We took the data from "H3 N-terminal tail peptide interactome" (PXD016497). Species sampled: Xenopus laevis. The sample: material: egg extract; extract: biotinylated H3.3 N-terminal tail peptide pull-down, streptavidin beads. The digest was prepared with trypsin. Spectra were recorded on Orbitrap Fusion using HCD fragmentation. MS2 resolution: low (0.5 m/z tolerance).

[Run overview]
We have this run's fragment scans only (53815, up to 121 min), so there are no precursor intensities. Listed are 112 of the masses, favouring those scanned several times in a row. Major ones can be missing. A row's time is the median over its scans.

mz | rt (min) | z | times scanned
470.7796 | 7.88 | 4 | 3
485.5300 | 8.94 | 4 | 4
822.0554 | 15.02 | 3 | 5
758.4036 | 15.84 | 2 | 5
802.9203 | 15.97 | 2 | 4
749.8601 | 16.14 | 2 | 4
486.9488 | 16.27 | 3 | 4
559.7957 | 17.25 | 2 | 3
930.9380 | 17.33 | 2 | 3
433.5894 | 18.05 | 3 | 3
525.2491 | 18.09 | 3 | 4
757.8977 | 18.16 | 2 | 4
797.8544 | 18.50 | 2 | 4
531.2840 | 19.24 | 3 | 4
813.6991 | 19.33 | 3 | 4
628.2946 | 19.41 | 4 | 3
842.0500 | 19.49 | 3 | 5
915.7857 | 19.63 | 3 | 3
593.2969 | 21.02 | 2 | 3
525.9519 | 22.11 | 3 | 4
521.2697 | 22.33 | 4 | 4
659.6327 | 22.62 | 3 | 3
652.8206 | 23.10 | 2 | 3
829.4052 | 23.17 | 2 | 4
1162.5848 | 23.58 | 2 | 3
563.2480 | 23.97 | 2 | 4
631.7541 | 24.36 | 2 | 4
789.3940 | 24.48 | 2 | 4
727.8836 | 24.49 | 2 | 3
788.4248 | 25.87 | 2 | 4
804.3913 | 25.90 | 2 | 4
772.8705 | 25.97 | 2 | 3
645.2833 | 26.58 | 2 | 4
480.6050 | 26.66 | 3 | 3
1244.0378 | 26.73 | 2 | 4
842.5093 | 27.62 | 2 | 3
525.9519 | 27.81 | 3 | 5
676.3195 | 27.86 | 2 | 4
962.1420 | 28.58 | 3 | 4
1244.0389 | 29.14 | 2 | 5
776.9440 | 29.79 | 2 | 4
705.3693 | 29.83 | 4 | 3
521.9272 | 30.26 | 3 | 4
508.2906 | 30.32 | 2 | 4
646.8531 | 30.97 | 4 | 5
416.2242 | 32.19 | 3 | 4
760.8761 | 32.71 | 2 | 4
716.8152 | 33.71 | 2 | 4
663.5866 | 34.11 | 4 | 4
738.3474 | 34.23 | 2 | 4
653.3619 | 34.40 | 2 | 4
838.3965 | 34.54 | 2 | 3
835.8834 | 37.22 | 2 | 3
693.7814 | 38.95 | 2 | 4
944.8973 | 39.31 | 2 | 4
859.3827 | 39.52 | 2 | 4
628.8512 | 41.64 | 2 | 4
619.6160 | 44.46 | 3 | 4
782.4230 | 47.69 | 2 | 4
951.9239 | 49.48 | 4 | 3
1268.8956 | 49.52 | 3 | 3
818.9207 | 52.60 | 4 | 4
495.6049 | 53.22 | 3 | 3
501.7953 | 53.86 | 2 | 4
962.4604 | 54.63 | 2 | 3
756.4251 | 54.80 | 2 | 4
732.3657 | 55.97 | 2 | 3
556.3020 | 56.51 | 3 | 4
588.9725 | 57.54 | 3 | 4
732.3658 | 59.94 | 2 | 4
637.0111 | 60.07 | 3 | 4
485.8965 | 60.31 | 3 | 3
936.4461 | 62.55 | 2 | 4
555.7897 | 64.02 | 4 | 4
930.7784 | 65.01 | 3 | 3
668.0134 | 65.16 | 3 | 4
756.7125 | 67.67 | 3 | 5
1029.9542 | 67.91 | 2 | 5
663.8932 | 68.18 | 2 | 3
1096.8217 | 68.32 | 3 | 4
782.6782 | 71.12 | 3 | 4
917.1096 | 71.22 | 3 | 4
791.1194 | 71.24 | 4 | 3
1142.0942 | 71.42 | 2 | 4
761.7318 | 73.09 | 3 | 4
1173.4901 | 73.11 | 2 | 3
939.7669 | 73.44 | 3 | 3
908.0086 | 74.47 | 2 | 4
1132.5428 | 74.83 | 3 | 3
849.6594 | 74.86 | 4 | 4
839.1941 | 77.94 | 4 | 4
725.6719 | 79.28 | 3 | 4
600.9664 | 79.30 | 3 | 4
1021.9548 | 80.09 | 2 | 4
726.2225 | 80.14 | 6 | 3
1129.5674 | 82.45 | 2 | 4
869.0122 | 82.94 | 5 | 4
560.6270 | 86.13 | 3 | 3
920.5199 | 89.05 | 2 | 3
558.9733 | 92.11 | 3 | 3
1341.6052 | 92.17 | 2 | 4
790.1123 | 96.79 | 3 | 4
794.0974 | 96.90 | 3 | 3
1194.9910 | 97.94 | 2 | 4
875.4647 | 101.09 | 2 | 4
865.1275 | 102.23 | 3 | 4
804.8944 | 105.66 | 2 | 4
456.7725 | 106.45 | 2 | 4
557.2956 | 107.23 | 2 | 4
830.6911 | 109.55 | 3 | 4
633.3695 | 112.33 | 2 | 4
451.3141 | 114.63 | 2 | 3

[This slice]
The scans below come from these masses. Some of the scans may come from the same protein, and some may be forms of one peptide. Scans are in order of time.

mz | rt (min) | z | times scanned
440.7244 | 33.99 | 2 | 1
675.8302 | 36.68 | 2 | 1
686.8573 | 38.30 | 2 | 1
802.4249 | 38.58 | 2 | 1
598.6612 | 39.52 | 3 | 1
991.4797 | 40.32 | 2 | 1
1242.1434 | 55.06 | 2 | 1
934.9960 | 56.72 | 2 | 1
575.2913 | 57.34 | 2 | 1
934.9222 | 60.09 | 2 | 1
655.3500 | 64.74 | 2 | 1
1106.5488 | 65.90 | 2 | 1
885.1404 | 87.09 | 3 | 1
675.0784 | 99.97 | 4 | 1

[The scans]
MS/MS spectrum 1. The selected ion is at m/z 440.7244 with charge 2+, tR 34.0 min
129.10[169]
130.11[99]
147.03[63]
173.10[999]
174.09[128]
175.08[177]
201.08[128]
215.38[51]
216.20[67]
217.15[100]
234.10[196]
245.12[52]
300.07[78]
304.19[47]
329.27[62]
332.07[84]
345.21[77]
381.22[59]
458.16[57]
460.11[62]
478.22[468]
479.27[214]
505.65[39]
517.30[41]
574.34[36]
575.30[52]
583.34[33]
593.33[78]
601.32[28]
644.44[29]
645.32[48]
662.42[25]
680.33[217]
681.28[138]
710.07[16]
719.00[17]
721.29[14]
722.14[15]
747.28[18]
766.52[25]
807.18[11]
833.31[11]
Possible identities: {"SLSDPFSK": 0.99}
From: a variant or close relative of Ubiquitin-associated protein 2-like isoform X1 (ubap2l.S, A0A8J0TRS3)
What each peak is: 129.10 y1-H2O, 147.03 y1, 173.10 a2, 201.08 b2, 217.15 y2-NH3, 234.10 y2, 381.22 y3, 478.22 y4, 575.30 y5-H2O, 593.33 y5, 662.42 y6-H2O, 680.33 y6

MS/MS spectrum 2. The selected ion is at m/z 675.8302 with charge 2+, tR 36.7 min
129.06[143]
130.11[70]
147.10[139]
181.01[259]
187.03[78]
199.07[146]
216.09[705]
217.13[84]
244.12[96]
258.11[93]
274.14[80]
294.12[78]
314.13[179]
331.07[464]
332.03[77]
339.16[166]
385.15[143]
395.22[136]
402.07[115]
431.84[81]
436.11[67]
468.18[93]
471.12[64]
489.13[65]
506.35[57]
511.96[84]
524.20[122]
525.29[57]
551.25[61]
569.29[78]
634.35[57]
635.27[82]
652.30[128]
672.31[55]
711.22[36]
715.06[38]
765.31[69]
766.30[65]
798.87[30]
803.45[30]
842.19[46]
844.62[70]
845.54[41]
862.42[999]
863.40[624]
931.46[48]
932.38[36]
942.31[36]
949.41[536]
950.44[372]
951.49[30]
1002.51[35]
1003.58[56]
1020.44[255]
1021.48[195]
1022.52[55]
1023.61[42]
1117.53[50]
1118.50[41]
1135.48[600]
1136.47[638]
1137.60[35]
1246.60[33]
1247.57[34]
Possible identities: {"SQDASPLQETFK": 0.99}
From: Hydroxysteroid dehydrogenase-like protein 2 (hsdl2, Q6PAY8)
What each peak is: 129.06 y1-H2O, 147.10 y1, 199.07 b2-NH3, 216.09 b2, 294.12 y2, 314.13 b3-NH3, 331.07 b3, 385.15 b4-NH3, 395.22 y3, 402.07 b4, 431.84 y7++, 471.12 b5-H2O, 489.13 b5, 524.20 y4, 525.29 y4 M+1, 569.29 b6-NH3, 634.35 y5-H2O, 635.27 y5-NH3, 652.30 y5, 765.31 y6, 862.42 y7, 863.40 y7 M+1, 931.46 y8-H2O, 949.41 y8, 950.44 y8 M+1, 1002.51 y9-H2O, 1020.44 y9, 1021.48 y9 M+1, 1117.53 y10-H2O, 1135.48 y10, 1246.60 y11-NH3

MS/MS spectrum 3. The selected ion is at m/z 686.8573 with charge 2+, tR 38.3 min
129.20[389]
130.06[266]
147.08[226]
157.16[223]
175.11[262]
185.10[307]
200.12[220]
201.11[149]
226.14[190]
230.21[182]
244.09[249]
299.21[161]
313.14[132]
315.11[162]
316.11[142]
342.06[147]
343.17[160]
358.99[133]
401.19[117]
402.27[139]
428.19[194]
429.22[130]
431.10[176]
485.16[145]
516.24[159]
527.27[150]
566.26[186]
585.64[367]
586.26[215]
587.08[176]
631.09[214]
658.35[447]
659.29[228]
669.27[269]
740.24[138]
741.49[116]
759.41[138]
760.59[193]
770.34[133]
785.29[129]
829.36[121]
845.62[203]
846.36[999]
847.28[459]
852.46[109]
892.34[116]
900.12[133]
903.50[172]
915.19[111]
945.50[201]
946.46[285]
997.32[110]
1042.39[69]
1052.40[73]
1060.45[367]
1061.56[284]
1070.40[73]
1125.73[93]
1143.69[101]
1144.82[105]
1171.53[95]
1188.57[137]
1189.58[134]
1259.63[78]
Possible identities: {"LAQDVSQDDIIR": 0.99}
From: Vacuolar-sorting protein SNF8 (snf8.S, A9JS29)
What each peak is: 157.16 a2, 175.11 y1, 185.10 b2, 313.14 b3, 401.19 y3, 428.19 b4, 516.24 y4, 527.27 b5, 759.41 y6, 829.36 y7-NH3 or a8, 846.36 y7, 847.28 y7 M+1, 945.50 y8, 1042.39 y9-H2O, 1060.45 y9, 1061.56 y9 M+1, 1171.53 y10-NH3, 1188.57 y10, 1259.63 y11

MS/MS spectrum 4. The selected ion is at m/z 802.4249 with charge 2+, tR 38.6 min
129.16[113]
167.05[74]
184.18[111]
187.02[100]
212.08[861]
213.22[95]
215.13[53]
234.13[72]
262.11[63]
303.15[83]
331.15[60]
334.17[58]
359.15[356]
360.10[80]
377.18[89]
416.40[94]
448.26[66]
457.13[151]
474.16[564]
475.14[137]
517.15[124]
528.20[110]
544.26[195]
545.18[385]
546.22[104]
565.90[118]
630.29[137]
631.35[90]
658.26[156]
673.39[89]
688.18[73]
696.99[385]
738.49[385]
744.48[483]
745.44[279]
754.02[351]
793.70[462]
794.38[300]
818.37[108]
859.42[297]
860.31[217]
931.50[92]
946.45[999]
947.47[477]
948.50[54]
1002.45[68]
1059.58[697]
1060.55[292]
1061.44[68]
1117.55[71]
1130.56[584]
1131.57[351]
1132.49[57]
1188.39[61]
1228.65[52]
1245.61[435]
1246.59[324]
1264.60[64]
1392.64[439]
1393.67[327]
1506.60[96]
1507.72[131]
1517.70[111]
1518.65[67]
Possible identities: unidentified

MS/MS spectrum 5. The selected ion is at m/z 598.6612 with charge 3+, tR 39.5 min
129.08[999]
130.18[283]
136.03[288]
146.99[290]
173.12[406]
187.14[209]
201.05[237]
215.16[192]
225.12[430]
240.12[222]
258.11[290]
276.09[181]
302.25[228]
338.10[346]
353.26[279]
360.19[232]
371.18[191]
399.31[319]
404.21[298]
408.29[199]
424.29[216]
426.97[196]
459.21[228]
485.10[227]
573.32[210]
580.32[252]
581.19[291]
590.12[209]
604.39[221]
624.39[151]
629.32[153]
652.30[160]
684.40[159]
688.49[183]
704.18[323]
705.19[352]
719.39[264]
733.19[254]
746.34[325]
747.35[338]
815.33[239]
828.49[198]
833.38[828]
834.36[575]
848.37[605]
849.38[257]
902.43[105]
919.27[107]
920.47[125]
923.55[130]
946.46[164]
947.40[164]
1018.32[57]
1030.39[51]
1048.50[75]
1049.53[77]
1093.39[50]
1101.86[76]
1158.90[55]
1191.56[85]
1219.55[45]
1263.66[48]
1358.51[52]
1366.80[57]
Possible identities: {"IYRVVDSIEDTVKEK": 0.99}
From: Phenylalanine--tRNA ligase alpha subunit A (farsa-a, Q6AZG6)
What each peak is: 129.08 y1-H2O, 136.03 imm. Y, 146.99 y1, 258.11 y2-H2O, 276.09 y2, 360.19 y6++, 404.21 y3, 408.29 b7-H2O++, 573.32 y10-H2O++, 604.39 y5, 719.39 y6, 746.34 b6, 815.33 b14-H2O++ or b7-H2O, 833.38 b7, 834.36 b7 M+1, 848.37 y7, 849.38 y7 M+1, 946.46 b8, 1030.39 y9-H2O, 1048.50 y9

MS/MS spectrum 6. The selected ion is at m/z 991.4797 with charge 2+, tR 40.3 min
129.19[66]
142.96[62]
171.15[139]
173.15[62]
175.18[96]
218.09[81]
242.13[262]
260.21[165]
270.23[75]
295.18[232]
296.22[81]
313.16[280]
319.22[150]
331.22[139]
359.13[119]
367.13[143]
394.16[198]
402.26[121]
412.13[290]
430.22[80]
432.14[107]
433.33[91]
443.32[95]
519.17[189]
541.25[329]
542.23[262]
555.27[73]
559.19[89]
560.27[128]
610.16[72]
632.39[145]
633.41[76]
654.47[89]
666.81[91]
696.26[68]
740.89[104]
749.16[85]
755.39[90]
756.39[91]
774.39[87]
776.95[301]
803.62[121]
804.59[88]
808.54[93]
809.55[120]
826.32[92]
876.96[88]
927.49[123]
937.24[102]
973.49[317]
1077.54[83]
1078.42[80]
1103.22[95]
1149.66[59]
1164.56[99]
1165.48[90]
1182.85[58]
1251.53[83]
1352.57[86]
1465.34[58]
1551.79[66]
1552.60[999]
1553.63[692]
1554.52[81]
Possible identities: {"AASTVPCTSSTGDTTITGVGR": 0.98}
From: calcium/calmodulin-dependent protein kinase (XELAEV_18037152mg, A0A974CBL3)
What each peak is: 142.96 b2, 175.18 y1, 313.16 b4-H2O or y3-H2O, 331.22 y3 or b4, 402.26 a5, 412.13 b5-H2O, 430.22 b5, 776.95 y16++, 826.32 y17++, 876.96 y18++, 1077.54 y11, 1164.56 y12, 1165.48 y12 M+1, 1251.53 y13, 1352.57 y14, 1552.60 y16, 1553.63 y16 M+1

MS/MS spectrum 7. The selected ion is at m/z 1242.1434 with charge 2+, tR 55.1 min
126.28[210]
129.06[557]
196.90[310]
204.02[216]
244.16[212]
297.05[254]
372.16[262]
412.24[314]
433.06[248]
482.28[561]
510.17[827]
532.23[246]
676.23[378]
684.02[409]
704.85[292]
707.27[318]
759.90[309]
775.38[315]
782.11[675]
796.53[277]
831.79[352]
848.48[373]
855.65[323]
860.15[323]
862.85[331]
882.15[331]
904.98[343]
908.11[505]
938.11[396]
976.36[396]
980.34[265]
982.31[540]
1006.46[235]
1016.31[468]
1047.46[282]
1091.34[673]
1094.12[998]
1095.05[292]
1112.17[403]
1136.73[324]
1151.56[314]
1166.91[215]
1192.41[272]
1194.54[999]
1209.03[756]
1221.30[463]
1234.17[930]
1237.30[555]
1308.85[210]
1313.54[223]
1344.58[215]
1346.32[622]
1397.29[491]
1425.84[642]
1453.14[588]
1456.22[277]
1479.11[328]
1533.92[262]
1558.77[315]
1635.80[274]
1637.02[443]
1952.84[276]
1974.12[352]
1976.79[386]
Possible identities: {"TAEAHPKLPGTIYTAASEIEAAGGK": 0.90}
From: Hydroxysteroid dehydrogenase-like protein 2 (hsdl2, Q6PAY8)
What each peak is: 129.06 y1-H2O, 204.02 y2, 244.16 y3-NH3, 482.28 a5, 510.17 b5, 532.23 y6, 848.48 b8, 855.65 b17++, 1112.17 b22++, 1533.92 b15-H2O, 1635.80 y17, 1974.12 y20

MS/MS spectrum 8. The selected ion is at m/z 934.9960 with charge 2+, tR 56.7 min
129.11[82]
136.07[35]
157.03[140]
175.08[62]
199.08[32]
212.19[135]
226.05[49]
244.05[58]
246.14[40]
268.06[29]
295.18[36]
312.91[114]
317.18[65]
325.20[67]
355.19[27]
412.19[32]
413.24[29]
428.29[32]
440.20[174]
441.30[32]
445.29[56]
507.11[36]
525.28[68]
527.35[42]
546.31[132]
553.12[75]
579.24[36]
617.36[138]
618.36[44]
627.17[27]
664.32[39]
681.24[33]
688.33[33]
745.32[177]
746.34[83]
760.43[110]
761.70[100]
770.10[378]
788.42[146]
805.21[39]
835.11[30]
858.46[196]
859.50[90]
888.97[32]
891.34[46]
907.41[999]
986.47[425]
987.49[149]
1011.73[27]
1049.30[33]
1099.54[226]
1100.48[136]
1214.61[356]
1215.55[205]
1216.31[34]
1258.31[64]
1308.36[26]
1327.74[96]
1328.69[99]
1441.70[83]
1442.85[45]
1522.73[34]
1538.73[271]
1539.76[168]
Possible identities: {"GVSSPNLDIQLQATQAAR": 0.99}
From: Importin subunit alpha (kpna2.L, Q7ZYI0)
What each peak is: 129.11 a2, 157.03 b2, 175.08 y1, 226.05 b3-H2O, 244.05 b3, 246.14 y2, 317.18 y3, 445.29 y4, 525.28 b6-NH3, 546.31 y5, 617.36 y6, 618.36 y6 M+1, 664.32 y12++, 745.32 y7, 746.34 y7 M+1, 770.10 y14++, 858.46 y8, 859.50 y8 M+1, 986.47 y9, 987.49 y9 M+1, 1099.54 y10, 1100.48 y10 M+1, 1214.61 y11, 1215.55 y11 M+1, 1327.74 y12, 1328.69 y12 M+1, 1441.70 y13, 1442.85 y13 M+1, 1538.73 y14, 1539.76 y14 M+1

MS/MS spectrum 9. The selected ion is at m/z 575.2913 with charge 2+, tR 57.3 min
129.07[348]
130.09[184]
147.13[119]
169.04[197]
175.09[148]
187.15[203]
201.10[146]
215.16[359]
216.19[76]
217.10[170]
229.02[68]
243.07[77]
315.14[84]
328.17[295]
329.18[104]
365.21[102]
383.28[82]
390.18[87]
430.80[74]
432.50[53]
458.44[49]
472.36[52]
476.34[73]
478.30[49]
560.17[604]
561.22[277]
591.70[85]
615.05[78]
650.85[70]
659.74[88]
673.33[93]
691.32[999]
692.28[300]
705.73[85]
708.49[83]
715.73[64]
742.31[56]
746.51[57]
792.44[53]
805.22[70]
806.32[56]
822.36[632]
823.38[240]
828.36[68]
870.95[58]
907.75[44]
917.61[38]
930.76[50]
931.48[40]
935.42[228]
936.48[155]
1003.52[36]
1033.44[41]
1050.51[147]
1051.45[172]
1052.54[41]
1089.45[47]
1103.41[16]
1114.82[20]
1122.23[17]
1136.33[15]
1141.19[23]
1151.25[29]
Possible identities: {"VDLMMGINTR": 0.99}
From: Hydroxysteroid dehydrogenase-like protein 2 (hsdl2, Q6PAY8)
What each peak is: 175.09 y1, 187.15 a2, 215.16 b2, 328.17 b3, 390.18 y3, 560.17 y5, 561.22 y5 M+1, 673.33 y6-H2O, 691.32 y6, 692.28 y6 M+1, 742.31 b7-H2O, 822.36 y7, 823.38 y7 M+1, 935.42 y8, 936.48 y8 M+1, 1033.44 y9-NH3, 1050.51 y9

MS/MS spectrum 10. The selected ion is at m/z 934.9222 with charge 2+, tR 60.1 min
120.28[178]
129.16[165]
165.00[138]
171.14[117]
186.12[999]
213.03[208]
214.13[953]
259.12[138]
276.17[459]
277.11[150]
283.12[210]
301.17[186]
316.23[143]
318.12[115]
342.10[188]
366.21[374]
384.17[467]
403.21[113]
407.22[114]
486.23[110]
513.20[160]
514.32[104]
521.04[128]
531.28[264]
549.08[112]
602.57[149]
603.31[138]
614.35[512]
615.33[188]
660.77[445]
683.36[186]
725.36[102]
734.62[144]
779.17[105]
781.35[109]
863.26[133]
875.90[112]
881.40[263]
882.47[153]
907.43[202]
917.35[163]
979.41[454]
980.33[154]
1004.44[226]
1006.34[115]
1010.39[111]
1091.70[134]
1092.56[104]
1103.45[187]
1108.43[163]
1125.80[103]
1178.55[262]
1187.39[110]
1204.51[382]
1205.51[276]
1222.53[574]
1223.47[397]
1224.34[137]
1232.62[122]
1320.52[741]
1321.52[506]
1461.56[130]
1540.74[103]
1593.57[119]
Possible identities: {"NVSTFPDEPTS(ph)PLQEK": 0.98}
From: Importin subunit alpha (kpna2.L, Q7ZYI0)
What each peak is: 129.16 y1-H2O, 186.12 a2, 214.13 b2, 259.12 y2-NH3, 276.17 y2, 283.12 b3-H2O, 301.17 b3, 384.17 b4-H2O, 531.28 b5-H2O, 614.35 y5, 615.33 y5 M+1, 660.77 y11++, 683.36 y6-H3PO4, 781.35 y6, 881.40 y8-H3PO4, 979.41 y8, 980.33 y8 M+1, 1108.43 y9, 1222.53 y11-H3PO4, 1223.47 y10, 1224.34 y10 M+1, 1320.52 y11, 1321.52 y11 M+1, 1593.57 b14

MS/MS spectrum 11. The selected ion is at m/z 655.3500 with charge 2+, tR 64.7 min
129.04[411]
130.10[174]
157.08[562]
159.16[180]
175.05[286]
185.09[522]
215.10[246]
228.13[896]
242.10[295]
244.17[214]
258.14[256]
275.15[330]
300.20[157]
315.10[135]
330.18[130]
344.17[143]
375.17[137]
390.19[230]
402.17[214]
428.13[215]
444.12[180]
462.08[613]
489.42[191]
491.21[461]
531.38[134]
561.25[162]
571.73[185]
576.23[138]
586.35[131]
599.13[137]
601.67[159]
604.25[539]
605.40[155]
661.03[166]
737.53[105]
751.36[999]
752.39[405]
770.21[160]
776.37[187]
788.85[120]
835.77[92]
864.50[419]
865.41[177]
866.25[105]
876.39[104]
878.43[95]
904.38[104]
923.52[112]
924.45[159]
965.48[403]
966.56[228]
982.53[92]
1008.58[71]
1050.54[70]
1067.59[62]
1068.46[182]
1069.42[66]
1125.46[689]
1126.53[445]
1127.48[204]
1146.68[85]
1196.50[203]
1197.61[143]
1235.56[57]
Possible identities: {"LAGCTLFITGASR": 0.99}
From: Hydroxysteroid dehydrogenase-like protein 2 (hsdl2, Q6PAY8)
What each peak is: 157.08 a2 or y1-H2O, 175.05 y1, 185.09 b2, 242.10 b3, 244.17 y2-H2O, 315.10 y3-H2O, 390.19 y4, 428.13 b5-H2O, 491.21 y5, 604.25 y6, 605.40 y6 M+1, 751.36 y7, 752.39 y7 M+1, 864.50 y8, 865.41 y8 M+1, 965.48 y9, 966.56 y9 M+1, 1050.54 y10-H2O, 1068.46 y10, 1069.42 y10 M+1, 1125.46 y11, 1126.53 y11 M+1, 1196.50 y12, 1197.61 y12 M+1

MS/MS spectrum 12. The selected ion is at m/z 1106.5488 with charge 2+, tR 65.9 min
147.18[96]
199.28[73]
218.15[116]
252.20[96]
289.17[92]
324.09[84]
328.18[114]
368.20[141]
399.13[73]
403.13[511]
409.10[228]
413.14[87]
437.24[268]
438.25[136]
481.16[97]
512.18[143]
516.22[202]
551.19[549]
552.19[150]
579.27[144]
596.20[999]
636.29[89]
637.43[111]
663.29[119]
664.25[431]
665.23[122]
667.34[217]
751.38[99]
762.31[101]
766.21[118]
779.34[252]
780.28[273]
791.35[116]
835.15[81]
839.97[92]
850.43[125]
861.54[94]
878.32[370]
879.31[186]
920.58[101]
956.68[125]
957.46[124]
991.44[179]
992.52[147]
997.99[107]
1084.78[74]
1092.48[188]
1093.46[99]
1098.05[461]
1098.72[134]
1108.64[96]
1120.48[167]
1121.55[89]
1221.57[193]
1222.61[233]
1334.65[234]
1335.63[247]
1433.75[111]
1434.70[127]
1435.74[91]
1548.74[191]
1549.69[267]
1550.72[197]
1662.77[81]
Possible identities: {"LGEHNIDVLEGNEQFINAAK at M+1": 0.90}
From: Trypsin (P00761, Sus scrofa), a common contaminant
What each peak is: 147.18 y1, 218.15 y2, 289.17 y3, 403.13 y4, 409.10 a4, 437.24 b4, 516.22 y5, 551.19 b5, 552.19 b5 M+1, 636.29 a6, 663.29 y6, 664.25 b6, 665.23 b6 M+1, 667.34 y12++, 751.38 a7, 762.31 b7-NH3, 779.34 b7, 791.35 y7, 850.43 a8, 878.32 b8, 879.31 b8 M+1, 956.68 y17++, 991.44 b9, 1092.48 a10, 1120.48 b10, 1121.55 b10 M+1, 1548.74 b14

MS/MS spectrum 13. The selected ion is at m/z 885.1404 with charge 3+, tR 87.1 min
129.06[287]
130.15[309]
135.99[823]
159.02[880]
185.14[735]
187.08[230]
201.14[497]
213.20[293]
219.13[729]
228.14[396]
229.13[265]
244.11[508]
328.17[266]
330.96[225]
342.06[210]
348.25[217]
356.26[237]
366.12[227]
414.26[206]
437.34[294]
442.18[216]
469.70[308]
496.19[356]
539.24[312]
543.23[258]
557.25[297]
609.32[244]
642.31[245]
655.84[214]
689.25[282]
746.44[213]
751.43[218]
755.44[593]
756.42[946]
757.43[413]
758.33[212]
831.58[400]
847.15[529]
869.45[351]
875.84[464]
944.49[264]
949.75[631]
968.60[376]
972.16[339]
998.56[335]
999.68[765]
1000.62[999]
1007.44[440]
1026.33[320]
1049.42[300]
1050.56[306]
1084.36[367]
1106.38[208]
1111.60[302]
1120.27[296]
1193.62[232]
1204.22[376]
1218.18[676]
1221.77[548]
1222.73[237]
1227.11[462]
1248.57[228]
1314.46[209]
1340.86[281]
Possible identities: {"VDINNVTSLDSGVDIIEIPVKQER": 0.90}
From: Uncharacterized protein LOC108708627 (LOC108708627, A0A1L8HIB1)
What each peak is: 187.08 a2, 328.17 b3, 414.26 y3-H2O or a4, 442.18 b4, 543.23 y4-NH3, 642.31 y5-NH3, 756.42 y6 or b7, 869.45 y7, 949.75 y17++ or b18++, 998.56 y8, 1049.42 y19++, 1106.38 y20++, 1111.60 y9, 1314.46 b13

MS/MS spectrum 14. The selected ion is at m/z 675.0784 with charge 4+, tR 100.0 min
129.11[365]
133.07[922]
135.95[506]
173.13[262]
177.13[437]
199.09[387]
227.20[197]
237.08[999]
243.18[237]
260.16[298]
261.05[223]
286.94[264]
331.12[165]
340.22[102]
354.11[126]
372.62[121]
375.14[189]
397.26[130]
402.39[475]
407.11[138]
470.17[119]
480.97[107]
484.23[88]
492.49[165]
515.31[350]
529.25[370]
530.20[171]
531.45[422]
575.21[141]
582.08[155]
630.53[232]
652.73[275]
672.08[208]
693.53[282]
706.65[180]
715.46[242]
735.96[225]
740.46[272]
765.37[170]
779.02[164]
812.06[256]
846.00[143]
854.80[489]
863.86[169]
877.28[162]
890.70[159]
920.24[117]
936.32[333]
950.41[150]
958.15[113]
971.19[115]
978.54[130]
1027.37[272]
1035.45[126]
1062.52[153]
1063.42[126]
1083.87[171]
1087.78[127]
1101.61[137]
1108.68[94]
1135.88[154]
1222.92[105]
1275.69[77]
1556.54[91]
Possible identities: {"TYTDFETLEKDFAEELVHPGDLK": 0.99}
From: Tyrosine--tRNA ligase, cytoplasmic (yars1, Q7ZX51)
What each peak is: 129.11 y1-H2O, 133.07 b2++, 135.95 imm. Y, 237.08 a2, 243.18 y2-NH3, 260.16 y2, 375.14 y3, 529.25 y5, 530.20 y5 M+1, 765.37 y7, 812.06 y21+++, 846.00 b14++, 863.86 y15++, 958.15 b16-H2O++, 971.19 y17++, 1035.45 y18++, 1275.69 b22++

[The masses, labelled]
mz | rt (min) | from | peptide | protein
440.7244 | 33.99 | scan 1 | SLSDPFSK | a variant or close relative of ubap2l.S
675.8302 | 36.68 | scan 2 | SQDASPLQETFK | hsdl2
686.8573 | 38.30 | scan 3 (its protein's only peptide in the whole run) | LAQDVSQDDIIR | snf8.S (rests on one peptide)
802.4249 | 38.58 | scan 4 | not assigned | -
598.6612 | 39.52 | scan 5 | IYRVVDSIEDTVKEK | farsa-a
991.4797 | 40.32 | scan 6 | AASTVPCTSSTGDTTITGVGR | calcium/calmodulin-dependent protein kinase (A0A974CBL3)
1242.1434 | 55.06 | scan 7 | TAEAHPKLPGTIYTAASEIEAAGGK | hsdl2
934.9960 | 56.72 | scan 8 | GVSSPNLDIQLQATQAAR | kpna2.L
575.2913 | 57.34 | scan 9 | VDLMMGINTR | hsdl2
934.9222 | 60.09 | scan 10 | NVSTFPDEPTS(ph)PLQEK | kpna2.L
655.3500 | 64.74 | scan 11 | LAGCTLFITGASR | hsdl2
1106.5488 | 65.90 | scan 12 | LGEHNIDVLEGNEQFINAAK at M+1 | Trypsin (P00761) of Sus scrofa, a contaminant
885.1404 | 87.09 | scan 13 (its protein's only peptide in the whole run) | VDINNVTSLDSGVDIIEIPVKQER | Uncharacterized protein LOC108708627 (A0A1L8HIB1) (rests on one peptide)
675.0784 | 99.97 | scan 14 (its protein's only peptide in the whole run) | TYTDFETLEKDFAEELVHPGDLK | yars1 (rests on one peptide)

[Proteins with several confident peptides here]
- Scans 2, 7, 9 and 11: 4 peptides of Hydroxysteroid dehydrogenase-like protein 2 (hsdl2, Q6PAY8). These scans cover residues 8-20, 43-67, 118-127 and 303-314 of its 417 residues.
- Scans 8 and 10: 2 peptides of Importin subunit alpha (kpna2.L, Q7ZYI0). These scans cover residues 48-63 and 81-98 of its 526 residues.